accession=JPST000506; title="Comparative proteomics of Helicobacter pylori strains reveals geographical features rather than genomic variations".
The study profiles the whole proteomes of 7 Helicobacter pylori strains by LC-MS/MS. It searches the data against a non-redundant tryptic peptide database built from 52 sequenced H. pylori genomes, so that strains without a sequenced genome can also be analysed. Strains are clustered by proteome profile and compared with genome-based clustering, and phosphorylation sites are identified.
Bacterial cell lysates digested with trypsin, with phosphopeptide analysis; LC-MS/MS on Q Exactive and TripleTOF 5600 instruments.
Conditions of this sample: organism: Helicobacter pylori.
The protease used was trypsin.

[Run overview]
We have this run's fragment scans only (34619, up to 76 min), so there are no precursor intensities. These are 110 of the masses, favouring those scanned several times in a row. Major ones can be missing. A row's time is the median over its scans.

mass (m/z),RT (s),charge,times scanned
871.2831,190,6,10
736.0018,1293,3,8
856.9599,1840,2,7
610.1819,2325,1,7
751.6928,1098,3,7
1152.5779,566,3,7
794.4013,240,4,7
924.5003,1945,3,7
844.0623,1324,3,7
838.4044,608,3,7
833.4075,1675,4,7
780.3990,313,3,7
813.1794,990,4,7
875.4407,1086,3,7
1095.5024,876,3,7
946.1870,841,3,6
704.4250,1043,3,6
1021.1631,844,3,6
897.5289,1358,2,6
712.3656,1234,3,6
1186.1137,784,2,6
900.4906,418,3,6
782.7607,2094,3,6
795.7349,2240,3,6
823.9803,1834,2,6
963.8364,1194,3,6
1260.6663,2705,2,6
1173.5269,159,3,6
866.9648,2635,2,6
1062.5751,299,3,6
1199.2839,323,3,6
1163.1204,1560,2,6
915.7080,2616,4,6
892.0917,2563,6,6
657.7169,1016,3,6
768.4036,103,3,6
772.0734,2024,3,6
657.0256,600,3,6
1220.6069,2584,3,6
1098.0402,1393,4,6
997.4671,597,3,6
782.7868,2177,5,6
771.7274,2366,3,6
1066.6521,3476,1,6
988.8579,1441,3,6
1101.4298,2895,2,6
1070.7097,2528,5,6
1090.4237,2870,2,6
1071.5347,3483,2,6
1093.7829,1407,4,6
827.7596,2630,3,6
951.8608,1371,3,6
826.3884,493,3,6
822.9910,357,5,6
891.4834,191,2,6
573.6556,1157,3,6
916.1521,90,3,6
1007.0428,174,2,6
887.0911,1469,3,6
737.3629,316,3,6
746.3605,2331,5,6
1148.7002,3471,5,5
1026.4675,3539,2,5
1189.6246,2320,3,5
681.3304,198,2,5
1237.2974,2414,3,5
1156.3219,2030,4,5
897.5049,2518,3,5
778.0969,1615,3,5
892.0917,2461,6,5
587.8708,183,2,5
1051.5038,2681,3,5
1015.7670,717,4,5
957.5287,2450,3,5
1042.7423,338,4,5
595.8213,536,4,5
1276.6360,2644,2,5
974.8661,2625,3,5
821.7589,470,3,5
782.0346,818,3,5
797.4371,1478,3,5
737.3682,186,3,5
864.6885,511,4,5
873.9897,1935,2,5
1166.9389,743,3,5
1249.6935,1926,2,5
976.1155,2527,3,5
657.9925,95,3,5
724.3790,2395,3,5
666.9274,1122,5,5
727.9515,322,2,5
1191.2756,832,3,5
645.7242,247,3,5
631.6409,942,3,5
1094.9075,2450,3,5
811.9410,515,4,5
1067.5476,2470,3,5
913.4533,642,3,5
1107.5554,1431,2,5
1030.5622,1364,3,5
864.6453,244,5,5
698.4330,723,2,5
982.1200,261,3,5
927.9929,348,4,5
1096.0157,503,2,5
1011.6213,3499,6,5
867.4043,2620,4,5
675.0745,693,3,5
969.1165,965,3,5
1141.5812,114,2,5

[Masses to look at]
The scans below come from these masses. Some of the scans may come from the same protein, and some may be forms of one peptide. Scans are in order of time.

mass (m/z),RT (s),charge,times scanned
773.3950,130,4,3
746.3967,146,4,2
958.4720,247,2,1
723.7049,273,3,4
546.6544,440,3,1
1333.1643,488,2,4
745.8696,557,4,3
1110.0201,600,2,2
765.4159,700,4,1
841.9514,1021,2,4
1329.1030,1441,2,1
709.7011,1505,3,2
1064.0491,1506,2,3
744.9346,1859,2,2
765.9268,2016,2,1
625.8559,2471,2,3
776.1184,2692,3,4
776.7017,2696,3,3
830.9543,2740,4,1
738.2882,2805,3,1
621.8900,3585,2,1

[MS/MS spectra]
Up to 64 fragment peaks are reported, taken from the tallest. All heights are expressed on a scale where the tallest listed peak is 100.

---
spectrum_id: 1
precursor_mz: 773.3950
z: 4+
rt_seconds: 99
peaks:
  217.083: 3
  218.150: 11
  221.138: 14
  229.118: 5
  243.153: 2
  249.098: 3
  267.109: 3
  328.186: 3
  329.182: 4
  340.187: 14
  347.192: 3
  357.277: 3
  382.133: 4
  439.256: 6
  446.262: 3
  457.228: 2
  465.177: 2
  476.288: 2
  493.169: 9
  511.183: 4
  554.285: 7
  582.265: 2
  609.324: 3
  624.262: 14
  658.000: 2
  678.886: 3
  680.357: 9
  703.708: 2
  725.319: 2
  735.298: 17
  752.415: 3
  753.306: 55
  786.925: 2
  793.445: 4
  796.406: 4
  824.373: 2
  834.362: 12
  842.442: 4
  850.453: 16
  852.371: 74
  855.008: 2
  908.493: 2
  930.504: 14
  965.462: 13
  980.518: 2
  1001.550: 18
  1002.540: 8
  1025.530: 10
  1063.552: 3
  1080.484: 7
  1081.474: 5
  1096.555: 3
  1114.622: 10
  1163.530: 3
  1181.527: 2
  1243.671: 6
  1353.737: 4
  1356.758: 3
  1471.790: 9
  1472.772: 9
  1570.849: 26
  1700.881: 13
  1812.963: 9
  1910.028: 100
Interpretation: EHDELEVIDTPLEVDLEIAHLAYVEAK (confidence 0.75); else none of these (confidence 0.25)
Interpreted peaks:
- int. DT, 217.083
- y2, 218.150
- int. EV, 229.118
- b2-H2O, 249.098
- b2, 267.109
- int. VID, 328.186
- y3-H2O, 329.182
- int. PLE, 340.187
- y3, 347.192
- b3, 382.133
- int. PLEV, 439.256
- y4, 446.262
- int. EVID, 457.228
- b4-H2O, 493.169
- b4, 511.183
- int. PLEVD, 554.285
- b10-H2O++, 582.265
- y5, 609.324
- b5, 624.262
- y12++, 678.886
- y6, 680.357
- b6-H2O, 735.298
- b6, 753.306
- y7, 793.445
- a7, 824.373
- b7-H2O, 834.362
- y15++, 850.453
- b7, 852.371
- y8, 930.504
- b8, 965.462
- y9, 1001.550
- y19++, 1063.552
- b9, 1080.484
- y10, 1114.622
- b10-H2O, 1163.530
- b10, 1181.527
- y11, 1243.671
- y12, 1356.758
- y13, 1471.790
- y14, 1570.849
- y16, 1812.963
- y17, 1910.028

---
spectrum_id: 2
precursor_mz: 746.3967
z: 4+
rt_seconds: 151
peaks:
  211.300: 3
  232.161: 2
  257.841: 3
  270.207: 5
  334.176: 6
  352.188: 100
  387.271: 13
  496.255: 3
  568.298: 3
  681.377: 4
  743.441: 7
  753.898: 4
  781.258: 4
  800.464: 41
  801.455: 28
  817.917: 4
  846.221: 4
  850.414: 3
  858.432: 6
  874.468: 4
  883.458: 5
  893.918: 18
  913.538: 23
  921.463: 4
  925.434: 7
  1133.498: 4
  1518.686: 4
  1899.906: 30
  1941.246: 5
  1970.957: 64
Interpretation: SPLDN(+0.98)KPFEEYLHSQIAVIGENILVR (confidence 0.55); else SPLDNKPFEEYLHSQ(+0.98)IAVIGENILVR (confidence 0.15); else none of these (confidence 0.30)
The site of the modification is ambiguous.
Source protein: Elongation factor Ts (tsf, P55975), if the peptide is right
Interpreted peaks, taking the likeliest candidate:
- y3, 387.271
- y6, 743.441
- y7, 800.464
- b15++, 893.918
- y8, 913.538
- b16, 1899.906
- b17, 1970.957

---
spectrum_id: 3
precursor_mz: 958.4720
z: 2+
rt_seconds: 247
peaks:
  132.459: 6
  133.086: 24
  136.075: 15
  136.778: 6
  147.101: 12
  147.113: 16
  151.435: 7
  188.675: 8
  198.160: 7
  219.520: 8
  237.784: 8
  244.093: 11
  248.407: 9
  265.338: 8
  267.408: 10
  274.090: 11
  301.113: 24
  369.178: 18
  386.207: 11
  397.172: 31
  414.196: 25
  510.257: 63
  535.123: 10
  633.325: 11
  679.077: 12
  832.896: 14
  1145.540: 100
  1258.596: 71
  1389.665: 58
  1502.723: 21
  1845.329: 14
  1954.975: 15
Interpretation: QDGLLMIYTLEESFEK (confidence 0.99)
Source protein: Oxidoreductase (AA973_04290, A0A1A9HB94)
Interpreted peaks:
- immonium Y, 136.075
- y1, 147.113
- b2, 244.093
- b3, 301.113
- b4-NH3, 397.172
- b4, 414.196
- y4, 510.257
- y9, 1145.540
- y10, 1258.596
- y11, 1389.665
- y12, 1502.723

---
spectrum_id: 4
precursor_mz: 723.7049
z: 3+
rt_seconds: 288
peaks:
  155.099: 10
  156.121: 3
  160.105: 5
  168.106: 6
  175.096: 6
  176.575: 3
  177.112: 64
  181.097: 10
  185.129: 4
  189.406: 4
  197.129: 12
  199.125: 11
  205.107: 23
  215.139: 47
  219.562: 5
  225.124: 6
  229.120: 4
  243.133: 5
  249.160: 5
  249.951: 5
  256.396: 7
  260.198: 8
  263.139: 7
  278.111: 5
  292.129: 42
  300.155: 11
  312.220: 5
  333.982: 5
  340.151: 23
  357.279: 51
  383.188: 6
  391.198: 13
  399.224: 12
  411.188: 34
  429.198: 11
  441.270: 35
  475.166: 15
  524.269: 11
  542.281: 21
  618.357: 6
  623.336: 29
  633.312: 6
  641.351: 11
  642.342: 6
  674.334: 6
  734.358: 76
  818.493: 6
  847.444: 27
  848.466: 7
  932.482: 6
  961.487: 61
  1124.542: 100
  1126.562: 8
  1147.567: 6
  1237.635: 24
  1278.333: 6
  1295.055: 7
Interpretation: EIDALVYQLYNLTDEEIK (confidence 0.50); else EIDALVYQIYNLTDEEIK (confidence 0.50)
Leucine and isoleucine cannot be told apart here.
Source protein: site-specific DNA-methyltransferase (adenine-specific) (F7209_02405, A0ABD6HNX3)
Interpreted peaks, taking the likeliest candidate:
- int. AL, 185.129
- a2, 215.139
- b2-H2O, 225.124
- int. ID, 229.120
- b2, 243.133
- y2, 260.198
- int. VY, 263.139
- int. YQ, 292.129
- int. IDA, 300.155
- b3-H2O, 340.151
- int. VYQ, 391.198
- int. DALV, 399.224
- b4-H2O, 411.188
- b4, 429.198
- int. TDEE, 475.166
- b5-H2O, 524.269
- b5, 542.281
- b6-H2O, 623.336
- y5, 633.312
- b6, 641.351
- y6, 734.358
- y7, 847.444
- b8, 932.482
- y8, 961.487
- y9, 1124.542
- y10, 1237.635

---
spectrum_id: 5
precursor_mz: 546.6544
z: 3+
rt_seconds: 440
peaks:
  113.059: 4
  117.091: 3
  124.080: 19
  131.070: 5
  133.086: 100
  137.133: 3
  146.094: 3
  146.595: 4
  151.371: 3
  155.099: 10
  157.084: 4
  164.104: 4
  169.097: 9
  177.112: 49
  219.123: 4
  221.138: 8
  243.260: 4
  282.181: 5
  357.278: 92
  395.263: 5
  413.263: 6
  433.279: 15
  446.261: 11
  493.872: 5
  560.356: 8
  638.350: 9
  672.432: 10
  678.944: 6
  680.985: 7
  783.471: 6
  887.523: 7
Interpretation: PAILENLSQLLGLEK (confidence 0.90)
Source protein: Bifunctional enzyme IspD/IspF (ispDF, O25664)
Interpreted peaks:
- b2, 169.097
- b3, 282.181
- b4, 395.263
- y4, 446.261
- b6, 638.350
- y6, 672.432
- y8, 887.523

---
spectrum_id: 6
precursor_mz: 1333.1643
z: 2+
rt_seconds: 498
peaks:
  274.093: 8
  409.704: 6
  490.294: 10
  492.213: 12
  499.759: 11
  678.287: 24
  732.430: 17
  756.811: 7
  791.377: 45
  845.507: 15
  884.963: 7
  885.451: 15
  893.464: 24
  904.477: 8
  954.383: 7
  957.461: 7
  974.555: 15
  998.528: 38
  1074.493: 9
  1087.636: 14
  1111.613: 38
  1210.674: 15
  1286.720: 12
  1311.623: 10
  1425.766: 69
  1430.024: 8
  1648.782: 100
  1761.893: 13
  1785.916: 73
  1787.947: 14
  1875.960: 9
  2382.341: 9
Interpretation: (+57.02)-FGTEWIILPNSLYGTWEDEPIK (confidence 0.30); else none of these (confidence 0.70)
Source protein: 5'-nucleotidase, lipoprotein e(P4) family (HGK51_06145, A0ABD7CDB6), if the peptide is right
Interpreted peaks:
- b4, 492.213
- b5, 678.287
- b6, 791.377
- y9, 1074.493
- y14, 1648.782
- y15, 1761.893

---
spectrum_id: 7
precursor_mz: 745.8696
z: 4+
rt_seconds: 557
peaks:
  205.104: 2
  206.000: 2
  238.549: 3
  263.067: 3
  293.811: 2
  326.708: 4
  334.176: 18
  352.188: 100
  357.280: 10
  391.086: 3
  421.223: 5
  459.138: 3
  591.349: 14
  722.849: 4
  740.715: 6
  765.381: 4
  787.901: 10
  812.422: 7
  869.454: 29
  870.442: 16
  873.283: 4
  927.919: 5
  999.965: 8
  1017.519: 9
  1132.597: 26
Interpretation: ELRDALNGIM(+15.99)DYLQESVGTHMPSIFK (confidence 0.55); else none of these (confidence 0.45)
Source protein: Chemotaxis protein (CV728_07105, A0A518YGP1), if the peptide is right
Interpreted peaks:
- y7-H2O++, 421.223
- y5, 591.349
- b7, 812.422
- b8, 869.454
- y17++, 999.965
- y9, 1017.519

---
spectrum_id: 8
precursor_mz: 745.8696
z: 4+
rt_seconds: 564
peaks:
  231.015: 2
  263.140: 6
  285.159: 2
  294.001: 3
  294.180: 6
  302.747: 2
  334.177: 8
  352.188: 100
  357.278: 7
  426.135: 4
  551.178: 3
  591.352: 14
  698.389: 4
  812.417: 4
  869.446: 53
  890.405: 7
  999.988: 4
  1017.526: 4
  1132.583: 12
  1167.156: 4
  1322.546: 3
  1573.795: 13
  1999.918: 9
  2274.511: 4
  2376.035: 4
Interpretation: ELRDALNGIM(+15.99)DYLQESVGTHMPSIFK (confidence 0.50); else ELRDALNGIMDYLQESVGTHM(+15.99)PSIFK (confidence 0.40)
The site of the modification is ambiguous.
Source protein: Chemotaxis protein (CV728_07105, A0A518YGP1)
Interpreted peaks, taking the likeliest candidate:
- y2, 294.180
- int. M(+15.99)DY, 426.135
- y5, 591.352
- b6, 698.389
- b7, 812.417
- b8, 869.446
- y17++, 999.988
- y9, 1017.526
- y14, 1573.795

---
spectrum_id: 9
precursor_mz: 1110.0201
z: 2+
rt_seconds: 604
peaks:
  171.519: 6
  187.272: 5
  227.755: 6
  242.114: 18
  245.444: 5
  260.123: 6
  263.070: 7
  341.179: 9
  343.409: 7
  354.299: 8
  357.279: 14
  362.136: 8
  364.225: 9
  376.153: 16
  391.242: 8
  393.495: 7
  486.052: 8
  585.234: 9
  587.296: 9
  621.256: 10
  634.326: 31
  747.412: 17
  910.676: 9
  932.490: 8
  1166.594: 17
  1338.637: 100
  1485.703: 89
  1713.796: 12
Interpretation: TGTVM(+15.99)DIFGDSFNAINEMIK (confidence 0.99)
Source protein: a variant or close relative of SabA N-terminal extracellular adhesion domain-containing protein (BB451_04060, A0AB73QFC4)
Interpreted peaks:
- b3-H2O, 242.114
- b3, 260.123
- int. M(+15.99)D, 263.070
- b4-H2O, 341.179
- int. VM(+15.99)D, 362.136
- int. M(+15.99)DI, 376.153
- y3, 391.242
- b6, 621.256
- y5, 634.326
- y6, 747.412
- y8, 932.490
- y10, 1166.594
- y12, 1338.637
- y13, 1485.703
- y15, 1713.796

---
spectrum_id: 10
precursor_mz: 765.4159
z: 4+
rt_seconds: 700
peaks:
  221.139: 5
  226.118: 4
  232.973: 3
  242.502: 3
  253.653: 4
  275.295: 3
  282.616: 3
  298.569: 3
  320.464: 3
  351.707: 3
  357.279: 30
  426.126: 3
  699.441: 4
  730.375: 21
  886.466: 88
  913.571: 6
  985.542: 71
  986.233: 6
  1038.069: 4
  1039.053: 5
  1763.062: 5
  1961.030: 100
Interpretation: KSVLASLLTFLNRNEC(+57.02)NIVGVSYLGYK (confidence 0.60); else none of these (confidence 0.40)
Source protein: Penta-phosphate guanosine-3'-pyrophosphohydrolase (B0X69_05920, A0A4Y4WU36), if the peptide is right
Interpreted peaks:
- b7, 699.441
- y6, 730.375
- y8, 886.466
- b9, 913.571
- y9, 985.542
- b17, 1961.030

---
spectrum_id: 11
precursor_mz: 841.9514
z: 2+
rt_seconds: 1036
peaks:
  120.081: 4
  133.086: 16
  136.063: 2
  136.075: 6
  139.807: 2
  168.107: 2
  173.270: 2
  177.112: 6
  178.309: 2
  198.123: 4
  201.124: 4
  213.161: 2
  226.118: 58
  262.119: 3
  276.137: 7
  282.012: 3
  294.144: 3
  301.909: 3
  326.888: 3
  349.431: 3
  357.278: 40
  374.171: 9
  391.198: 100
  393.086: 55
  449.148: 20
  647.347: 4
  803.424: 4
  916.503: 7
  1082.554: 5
Interpretation: IVFNFAYQVPLPQF (confidence 0.90)
Source protein: Lipoprotein (DD776_05855, A0A496JBL9)
Interpreted peaks:
- immonium F, 120.081
- immonium Y, 136.075
- b2, 213.161
- y2-H2O, 276.137
- y2, 294.144
- y3-NH3, 374.171
- y3, 391.198
- b9, 1082.554

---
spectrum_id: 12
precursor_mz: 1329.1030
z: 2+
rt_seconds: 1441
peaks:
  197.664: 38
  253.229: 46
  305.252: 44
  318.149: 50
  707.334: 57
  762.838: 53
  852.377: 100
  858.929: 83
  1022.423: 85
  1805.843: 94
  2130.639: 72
Interpretation: M(+15.99)GLC(+57.02)FQVLDDIIDVTQDEEESGK (confidence 0.60); else none of these (confidence 0.40)
Source protein: Polyprenyl synthetase family protein (C2842_04750, A0AAC8N0N9), if the peptide is right
Interpreted peaks:
- b3, 318.149
- b7, 852.377
- y9, 1022.423
- y16, 1805.843

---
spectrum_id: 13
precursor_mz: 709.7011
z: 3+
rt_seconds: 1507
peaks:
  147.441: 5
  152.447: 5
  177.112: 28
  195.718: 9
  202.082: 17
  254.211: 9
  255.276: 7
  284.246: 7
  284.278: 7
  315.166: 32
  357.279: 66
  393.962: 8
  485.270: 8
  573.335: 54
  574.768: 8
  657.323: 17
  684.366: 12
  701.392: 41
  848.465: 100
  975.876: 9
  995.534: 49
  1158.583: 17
Interpretation: NSLLDNIQAYFFQAQNIK (confidence 0.90)
Source protein: Rod shape-determining protein MreC (mreC, A0A438ZHD7)
Interpreted peaks:
- b2, 202.082
- b3, 315.166
- y4-NH3, 485.270
- y5, 573.335
- b6, 657.323
- y6-NH3, 684.366
- y6, 701.392
- y7, 848.465
- y8, 995.534
- y9, 1158.583

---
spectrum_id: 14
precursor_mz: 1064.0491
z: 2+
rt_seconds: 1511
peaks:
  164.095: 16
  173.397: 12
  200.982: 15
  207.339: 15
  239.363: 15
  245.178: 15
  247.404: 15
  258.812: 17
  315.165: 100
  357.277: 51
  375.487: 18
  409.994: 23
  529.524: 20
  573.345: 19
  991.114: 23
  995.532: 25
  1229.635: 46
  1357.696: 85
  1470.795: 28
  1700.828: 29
The same neutral mass as scan 13, at another charge and at about the same time. Recurring here: that scan's b3, y5 and y8.
Interpretation: NSLLDNIQAYFFQAQNIK (confidence 0.90)
Source protein: Rod shape-determining protein MreC (mreC, A0A438ZHD7)
Interpreted peaks:
- b3, 315.165
- y5, 573.345
- y8, 995.532
- y10, 1229.635
- y11, 1357.696
- y12, 1470.795

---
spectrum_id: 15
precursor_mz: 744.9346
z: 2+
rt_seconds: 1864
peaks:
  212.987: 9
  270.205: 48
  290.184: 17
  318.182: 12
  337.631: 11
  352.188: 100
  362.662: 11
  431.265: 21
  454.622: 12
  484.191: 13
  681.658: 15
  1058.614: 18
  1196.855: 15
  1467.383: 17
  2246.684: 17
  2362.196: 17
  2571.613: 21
Interpretation: (+57.02)-LFLAVLC(+57.02)ALVGQK (confidence 0.40); else none of these (confidence 0.60)
Source protein: Polyprenyl synthetase family protein (C2842_04750, A0AAC8N0N9), if the peptide is right
Interpreted peaks:
- a2, 290.184
- b2, 318.182
- b3, 431.265
- b9, 1058.614

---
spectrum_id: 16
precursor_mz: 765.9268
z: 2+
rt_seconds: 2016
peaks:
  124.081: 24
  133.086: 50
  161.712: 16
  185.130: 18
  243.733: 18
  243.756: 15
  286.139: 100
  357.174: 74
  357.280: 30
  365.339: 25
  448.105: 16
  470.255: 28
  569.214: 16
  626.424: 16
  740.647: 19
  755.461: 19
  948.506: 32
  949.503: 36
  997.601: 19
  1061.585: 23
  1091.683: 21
Interpretation: GDLALLEEIIM(+15.99)GLK (confidence 0.90)
Source protein: ATP F0F1 synthase subunit delta (B0X56_00680, A0ABD6QZ29)
Interpreted peaks:
- b3, 286.139
- b4, 357.174
- b5, 470.255
- y6-CH4SO, 626.424
- y7-CH4SO, 755.461
- y8, 948.506
- y8 isotope, 949.503
- y9, 1061.585

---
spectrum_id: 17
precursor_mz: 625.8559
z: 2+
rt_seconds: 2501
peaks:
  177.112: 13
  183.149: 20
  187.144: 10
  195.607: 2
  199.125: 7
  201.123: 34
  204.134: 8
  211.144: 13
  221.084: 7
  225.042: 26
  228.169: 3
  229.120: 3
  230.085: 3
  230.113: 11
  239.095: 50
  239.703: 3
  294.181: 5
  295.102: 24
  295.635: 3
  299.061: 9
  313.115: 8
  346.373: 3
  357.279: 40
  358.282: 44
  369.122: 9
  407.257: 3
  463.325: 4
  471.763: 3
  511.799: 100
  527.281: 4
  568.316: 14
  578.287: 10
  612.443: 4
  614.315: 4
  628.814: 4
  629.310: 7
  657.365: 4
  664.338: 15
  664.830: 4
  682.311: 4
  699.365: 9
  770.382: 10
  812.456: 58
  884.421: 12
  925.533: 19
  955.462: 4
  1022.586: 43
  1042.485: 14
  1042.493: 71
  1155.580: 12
Interpretation: DLPLLKYLFE (confidence 0.45); else none of these (confidence 0.55)
Source protein: site-specific DNA-methyltransferase (adenine-specific) (F7209_02405, A0ABD6HNX3), if the peptide is right
Interpreted peaks:
- a2, 201.123
- b2, 229.120
- y8++, 511.799
- y5, 699.365
- y6, 812.456
- y7, 925.533
- y8, 1022.586

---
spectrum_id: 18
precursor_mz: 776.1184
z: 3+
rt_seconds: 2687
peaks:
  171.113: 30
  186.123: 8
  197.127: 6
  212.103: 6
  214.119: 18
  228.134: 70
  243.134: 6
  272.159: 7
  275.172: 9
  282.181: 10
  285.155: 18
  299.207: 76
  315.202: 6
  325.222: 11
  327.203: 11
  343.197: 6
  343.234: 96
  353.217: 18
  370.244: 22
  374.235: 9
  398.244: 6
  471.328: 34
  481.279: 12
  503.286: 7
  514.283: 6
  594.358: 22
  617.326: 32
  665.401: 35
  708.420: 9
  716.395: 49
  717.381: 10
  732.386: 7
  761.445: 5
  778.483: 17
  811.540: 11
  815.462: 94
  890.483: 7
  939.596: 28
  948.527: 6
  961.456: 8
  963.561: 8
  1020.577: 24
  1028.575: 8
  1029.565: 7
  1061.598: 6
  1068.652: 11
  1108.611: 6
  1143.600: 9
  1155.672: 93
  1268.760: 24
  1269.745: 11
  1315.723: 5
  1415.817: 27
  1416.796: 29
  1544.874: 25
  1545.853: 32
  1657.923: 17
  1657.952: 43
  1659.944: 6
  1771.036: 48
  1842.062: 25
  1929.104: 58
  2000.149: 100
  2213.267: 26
Interpretation: LGGVASAILEFLSEQNILKPVK (confidence 0.99)
Source protein: 1-deoxy-D-xylulose-5-phosphate synthase (dxs, A0A7K1NZ76)
Interpreted peaks:
- b2, 171.113
- int. PV, 197.127
- int. GGV, 214.119
- b3, 228.134
- int. LE, 243.134
- int. SAI, 272.159
- int. GGVA, 285.155
- a4, 299.207
- y3-H2O, 325.222
- b4, 327.203
- int. ASAI, 343.197
- y3, 343.234
- a5, 370.244
- b5, 398.244
- y4, 471.328
- y12++, 708.420
- y7, 811.540
- y8, 939.596
- y9, 1068.652
- y10, 1155.672
- y11, 1268.760
- y12, 1415.817
- y13, 1544.874
- y14, 1657.952
- y15, 1771.036
- y16, 1842.062
- y17, 1929.104
- y18, 2000.149
- y21, 2213.267
Probable second peptide in the scan: APLAQIAINAGYDGGVVVNEVQK (3+, m/z 776.09): y2 275.172, b3 282.181, b4 353.217, b5 481.279, y4 503.286, b6 594.358, y5 617.326, b7 665.401, y6 716.395, b8 778.483, y7 815.462, b10 963.561, b11 1020.577, y10 1028.575, y11 1143.600

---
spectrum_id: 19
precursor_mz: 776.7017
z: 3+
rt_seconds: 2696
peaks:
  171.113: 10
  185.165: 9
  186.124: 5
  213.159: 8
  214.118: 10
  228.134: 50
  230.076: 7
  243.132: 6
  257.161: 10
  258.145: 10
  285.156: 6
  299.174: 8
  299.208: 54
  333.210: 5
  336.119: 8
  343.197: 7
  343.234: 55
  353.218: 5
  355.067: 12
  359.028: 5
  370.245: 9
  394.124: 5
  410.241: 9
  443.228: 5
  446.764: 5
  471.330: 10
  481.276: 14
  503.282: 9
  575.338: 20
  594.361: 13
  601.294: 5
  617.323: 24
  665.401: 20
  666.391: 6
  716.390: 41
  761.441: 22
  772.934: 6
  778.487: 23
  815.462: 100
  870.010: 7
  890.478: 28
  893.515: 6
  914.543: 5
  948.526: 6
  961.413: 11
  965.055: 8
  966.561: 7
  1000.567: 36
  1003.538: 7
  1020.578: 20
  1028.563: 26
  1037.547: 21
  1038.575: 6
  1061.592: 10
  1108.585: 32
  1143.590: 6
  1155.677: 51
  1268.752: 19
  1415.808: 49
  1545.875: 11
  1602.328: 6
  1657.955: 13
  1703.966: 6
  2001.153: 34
Interpretation: VLADMAMNDMQAFESVLESVK (confidence 0.90)
Source protein: Large ribosomal subunit protein bL20 (rplT, A0A0L0Q7E5)
Interpreted peaks:
- a2, 185.165
- b2, 213.159
- y3, 333.210
- y5, 575.338
- b6, 601.294
- y7, 761.441
- y8, 890.478
- b9, 961.413
- y9, 1037.547
- y10, 1108.585
Probable second peptide in the scan: APLAQIAINAGYDGGVVVNEVQK (3+, m/z 776.09): b4 353.218, b5 481.276, y4 503.282, b6 594.361, y5 617.323, b7 665.401, y6 716.390, y7 815.462, b11 1020.578, y10 1028.563, y11 1143.590

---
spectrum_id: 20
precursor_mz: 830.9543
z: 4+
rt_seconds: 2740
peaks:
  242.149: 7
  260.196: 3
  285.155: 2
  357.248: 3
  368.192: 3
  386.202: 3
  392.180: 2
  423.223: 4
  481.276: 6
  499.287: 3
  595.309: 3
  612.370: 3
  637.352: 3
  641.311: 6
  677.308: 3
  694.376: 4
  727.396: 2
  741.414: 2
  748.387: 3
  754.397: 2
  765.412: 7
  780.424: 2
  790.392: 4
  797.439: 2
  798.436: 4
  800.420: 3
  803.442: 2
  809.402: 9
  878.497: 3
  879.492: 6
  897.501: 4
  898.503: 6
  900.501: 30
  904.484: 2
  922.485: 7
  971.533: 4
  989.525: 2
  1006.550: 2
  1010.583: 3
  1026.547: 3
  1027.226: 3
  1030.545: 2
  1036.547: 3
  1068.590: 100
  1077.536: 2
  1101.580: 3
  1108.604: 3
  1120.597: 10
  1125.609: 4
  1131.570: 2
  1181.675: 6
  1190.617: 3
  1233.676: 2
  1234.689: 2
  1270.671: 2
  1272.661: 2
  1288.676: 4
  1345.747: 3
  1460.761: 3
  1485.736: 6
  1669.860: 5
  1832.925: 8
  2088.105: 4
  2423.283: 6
Interpretation: IQVSNNLKPYIDKFQDALINQIQTIFEK (confidence 0.90)
Source protein: Neuraminyllactose-binding hemagglutinin (C2R72_00370, A0A2T6VYG6)
Interpreted peaks:
- b2, 242.149
- y3, 423.223
- y5, 637.352
- y6-NH3, 748.387
- y6, 765.412
- y7, 878.497
- b8-H2O, 879.492
- b8, 897.501
- y15++, 904.484
- y8-NH3, 989.525
- y8, 1006.550
- y26+++, 1027.226
- y9, 1120.597
- y10, 1233.676
- y10 isotope, 1234.689
- b18, 2088.105

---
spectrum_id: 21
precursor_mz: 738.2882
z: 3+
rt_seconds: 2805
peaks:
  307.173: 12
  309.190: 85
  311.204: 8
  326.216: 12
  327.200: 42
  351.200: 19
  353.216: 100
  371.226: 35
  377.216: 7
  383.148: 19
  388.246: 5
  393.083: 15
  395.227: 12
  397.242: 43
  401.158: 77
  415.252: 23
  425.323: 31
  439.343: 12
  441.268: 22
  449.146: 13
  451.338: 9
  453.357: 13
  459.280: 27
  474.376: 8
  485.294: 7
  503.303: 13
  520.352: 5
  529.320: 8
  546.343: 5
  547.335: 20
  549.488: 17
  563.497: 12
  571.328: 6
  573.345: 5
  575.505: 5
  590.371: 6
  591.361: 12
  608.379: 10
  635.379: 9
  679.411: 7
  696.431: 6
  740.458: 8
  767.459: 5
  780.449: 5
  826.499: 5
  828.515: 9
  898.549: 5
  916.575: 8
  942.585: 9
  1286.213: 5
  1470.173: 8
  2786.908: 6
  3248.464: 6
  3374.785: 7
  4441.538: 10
Interpretation: unassigned

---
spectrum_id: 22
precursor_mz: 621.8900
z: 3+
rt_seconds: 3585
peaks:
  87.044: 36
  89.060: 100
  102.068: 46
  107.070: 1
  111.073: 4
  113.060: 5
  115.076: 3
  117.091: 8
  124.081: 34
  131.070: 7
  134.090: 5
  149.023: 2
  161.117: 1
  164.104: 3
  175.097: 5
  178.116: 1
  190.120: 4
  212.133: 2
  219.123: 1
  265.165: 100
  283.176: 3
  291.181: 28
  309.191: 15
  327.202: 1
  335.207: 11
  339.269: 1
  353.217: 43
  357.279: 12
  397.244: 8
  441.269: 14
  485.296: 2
Interpretation: unknown

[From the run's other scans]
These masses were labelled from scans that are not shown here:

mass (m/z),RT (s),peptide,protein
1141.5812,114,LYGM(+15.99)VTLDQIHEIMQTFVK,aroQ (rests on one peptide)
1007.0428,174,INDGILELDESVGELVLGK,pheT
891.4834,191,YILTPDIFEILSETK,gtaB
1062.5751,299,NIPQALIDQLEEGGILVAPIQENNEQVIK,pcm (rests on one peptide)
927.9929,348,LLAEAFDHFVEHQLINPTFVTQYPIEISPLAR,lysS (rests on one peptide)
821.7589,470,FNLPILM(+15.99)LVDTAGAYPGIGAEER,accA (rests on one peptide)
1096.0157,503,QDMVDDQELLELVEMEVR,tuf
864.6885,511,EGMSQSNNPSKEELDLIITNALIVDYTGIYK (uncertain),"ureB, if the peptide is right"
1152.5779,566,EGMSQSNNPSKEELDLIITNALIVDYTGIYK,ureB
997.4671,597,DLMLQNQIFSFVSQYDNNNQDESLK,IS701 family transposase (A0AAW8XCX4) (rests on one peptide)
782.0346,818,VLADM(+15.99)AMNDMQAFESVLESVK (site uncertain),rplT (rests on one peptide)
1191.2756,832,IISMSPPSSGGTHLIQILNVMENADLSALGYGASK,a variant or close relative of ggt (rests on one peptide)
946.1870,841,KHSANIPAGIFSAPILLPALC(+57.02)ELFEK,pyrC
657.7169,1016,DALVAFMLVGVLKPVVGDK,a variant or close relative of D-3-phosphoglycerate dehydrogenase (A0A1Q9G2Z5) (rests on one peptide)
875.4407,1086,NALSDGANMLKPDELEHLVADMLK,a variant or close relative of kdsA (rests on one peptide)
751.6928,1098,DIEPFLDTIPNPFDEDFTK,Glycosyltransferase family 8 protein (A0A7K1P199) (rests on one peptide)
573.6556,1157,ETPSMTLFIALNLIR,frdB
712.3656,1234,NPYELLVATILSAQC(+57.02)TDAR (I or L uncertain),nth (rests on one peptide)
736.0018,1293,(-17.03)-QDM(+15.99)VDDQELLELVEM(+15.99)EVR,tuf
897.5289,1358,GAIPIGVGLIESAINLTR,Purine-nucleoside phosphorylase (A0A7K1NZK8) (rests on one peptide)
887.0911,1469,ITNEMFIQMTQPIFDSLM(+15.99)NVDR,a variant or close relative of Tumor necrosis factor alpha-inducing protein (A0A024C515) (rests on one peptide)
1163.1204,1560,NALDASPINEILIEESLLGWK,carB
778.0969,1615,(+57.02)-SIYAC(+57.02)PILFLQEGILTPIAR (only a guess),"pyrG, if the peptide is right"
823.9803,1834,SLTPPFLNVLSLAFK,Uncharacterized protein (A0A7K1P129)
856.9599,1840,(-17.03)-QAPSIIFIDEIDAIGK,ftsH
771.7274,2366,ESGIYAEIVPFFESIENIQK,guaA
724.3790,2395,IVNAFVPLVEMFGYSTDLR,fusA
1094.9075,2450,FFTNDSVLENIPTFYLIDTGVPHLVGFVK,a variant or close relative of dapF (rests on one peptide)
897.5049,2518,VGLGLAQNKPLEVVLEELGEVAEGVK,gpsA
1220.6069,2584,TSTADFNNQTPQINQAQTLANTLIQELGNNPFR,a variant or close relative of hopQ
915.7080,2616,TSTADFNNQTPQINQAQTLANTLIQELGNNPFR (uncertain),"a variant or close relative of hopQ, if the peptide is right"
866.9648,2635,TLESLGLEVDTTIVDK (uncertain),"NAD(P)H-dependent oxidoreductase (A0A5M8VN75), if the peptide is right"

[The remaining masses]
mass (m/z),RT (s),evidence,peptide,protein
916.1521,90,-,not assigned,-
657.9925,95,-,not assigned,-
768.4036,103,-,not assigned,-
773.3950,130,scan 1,EHDELEVIDTPLEVDLEIAHLAYVEAK (uncertain),-
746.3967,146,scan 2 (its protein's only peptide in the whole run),SPLDN(+0.98)KPFEEYLHSQIAVIGENILVR (uncertain),"tsf, if the peptide is right (rests on one peptide)"
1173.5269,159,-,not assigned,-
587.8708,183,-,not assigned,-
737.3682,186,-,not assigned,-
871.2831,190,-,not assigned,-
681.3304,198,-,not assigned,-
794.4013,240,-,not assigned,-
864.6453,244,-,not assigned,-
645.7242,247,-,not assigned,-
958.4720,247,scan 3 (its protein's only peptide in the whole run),QDGLLMIYTLEESFEK,Oxidoreductase (A0A1A9HB94) (rests on one peptide)
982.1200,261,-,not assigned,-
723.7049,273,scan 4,EIDALVYQLYNLTDEEIK (I or L uncertain),site-specific DNA-methyltransferase (adenine-specific) (A0ABD6HNX3)
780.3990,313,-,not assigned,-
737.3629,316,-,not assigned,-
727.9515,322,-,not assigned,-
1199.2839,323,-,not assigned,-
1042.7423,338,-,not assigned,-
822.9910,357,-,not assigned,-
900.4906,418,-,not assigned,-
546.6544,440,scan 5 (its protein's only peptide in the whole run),PAILENLSQLLGLEK,ispDF (rests on one peptide)
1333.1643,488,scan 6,(+57.02)-FGTEWIILPNSLYGTWEDEPIK (only a guess),"5'-nucleotidase, lipoprotein e(P4) family (A0ABD7CDB6), if the peptide is right"
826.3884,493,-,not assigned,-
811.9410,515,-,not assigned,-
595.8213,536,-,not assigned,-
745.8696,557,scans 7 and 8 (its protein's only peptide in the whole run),ELRDALNGIM(+15.99)DYLQESVGTHMPSIFK (uncertain),"Chemotaxis protein (A0A518YGP1), if the peptide is right (rests on one peptide)"
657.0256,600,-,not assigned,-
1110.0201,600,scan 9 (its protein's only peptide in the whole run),TGTVM(+15.99)DIFGDSFNAINEMIK,a variant or close relative of SabA N-terminal extracellular adhesion domain-containing protein (A0AB73QFC4) (rests on one peptide)
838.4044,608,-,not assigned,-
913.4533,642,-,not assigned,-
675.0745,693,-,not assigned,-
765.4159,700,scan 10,KSVLASLLTFLNRNEC(+57.02)NIVGVSYLGYK (uncertain),"Penta-phosphate guanosine-3'-pyrophosphohydrolase (A0A4Y4WU36), if the peptide is right"
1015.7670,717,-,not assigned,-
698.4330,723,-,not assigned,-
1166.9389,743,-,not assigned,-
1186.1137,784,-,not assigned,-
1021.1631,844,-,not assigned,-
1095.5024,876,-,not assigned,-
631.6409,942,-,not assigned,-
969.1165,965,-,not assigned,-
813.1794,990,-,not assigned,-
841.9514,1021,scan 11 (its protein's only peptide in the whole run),IVFNFAYQVPLPQF,Lipoprotein (A0A496JBL9) (rests on one peptide)
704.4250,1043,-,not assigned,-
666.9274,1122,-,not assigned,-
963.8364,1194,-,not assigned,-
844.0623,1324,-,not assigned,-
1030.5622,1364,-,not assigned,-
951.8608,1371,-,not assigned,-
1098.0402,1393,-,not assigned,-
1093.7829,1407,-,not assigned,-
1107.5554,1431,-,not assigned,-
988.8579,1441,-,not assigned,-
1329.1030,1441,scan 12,M(+15.99)GLC(+57.02)FQVLDDIIDVTQDEEESGK (uncertain),"Polyprenyl synthetase family protein (A0AAC8N0N9), if the peptide is right"
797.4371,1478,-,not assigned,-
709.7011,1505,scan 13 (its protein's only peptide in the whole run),NSLLDNIQAYFFQAQNIK,mreC (rests on one peptide)
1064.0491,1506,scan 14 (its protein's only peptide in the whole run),NSLLDNIQAYFFQAQNIK,mreC (rests on one peptide)
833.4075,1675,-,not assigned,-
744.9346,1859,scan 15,(+57.02)-LFLAVLC(+57.02)ALVGQK (only a guess),"Polyprenyl synthetase family protein (A0AAC8N0N9), if the peptide is right"
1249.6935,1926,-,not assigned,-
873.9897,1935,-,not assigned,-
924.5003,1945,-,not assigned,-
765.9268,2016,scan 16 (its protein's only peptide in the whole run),GDLALLEEIIM(+15.99)GLK,ATP F0F1 synthase subunit delta (A0ABD6QZ29) (rests on one peptide)
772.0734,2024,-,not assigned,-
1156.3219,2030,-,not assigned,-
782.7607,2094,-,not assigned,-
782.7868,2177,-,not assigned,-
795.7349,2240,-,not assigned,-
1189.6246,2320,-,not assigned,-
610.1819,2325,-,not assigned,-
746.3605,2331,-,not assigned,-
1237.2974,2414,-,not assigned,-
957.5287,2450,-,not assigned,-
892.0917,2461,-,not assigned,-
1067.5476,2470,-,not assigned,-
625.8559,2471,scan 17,DLPLLKYLFE (only a guess),"site-specific DNA-methyltransferase (adenine-specific) (A0ABD6HNX3), if the peptide is right"
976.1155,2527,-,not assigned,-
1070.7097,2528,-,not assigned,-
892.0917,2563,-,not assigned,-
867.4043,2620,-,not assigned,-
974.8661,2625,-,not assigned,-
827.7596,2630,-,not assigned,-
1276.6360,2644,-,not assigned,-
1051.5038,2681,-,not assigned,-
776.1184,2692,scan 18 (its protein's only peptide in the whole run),LGGVASAILEFLSEQNILKPVK,dxs (rests on one peptide)
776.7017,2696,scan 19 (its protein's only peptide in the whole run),VLADMAMNDMQAFESVLESVK,rplT (rests on one peptide)
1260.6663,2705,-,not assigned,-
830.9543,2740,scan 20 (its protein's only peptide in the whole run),IQVSNNLKPYIDKFQDALINQIQTIFEK,Neuraminyllactose-binding hemagglutinin (A0A2T6VYG6) (rests on one peptide)
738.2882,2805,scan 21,not assigned,-
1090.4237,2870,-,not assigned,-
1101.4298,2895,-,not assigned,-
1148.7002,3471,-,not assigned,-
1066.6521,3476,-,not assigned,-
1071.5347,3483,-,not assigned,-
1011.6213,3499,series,"probably a PEG-type polymer or detergent, one of a series with steps of C2H4O",-
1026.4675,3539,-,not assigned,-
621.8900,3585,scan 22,not assigned,-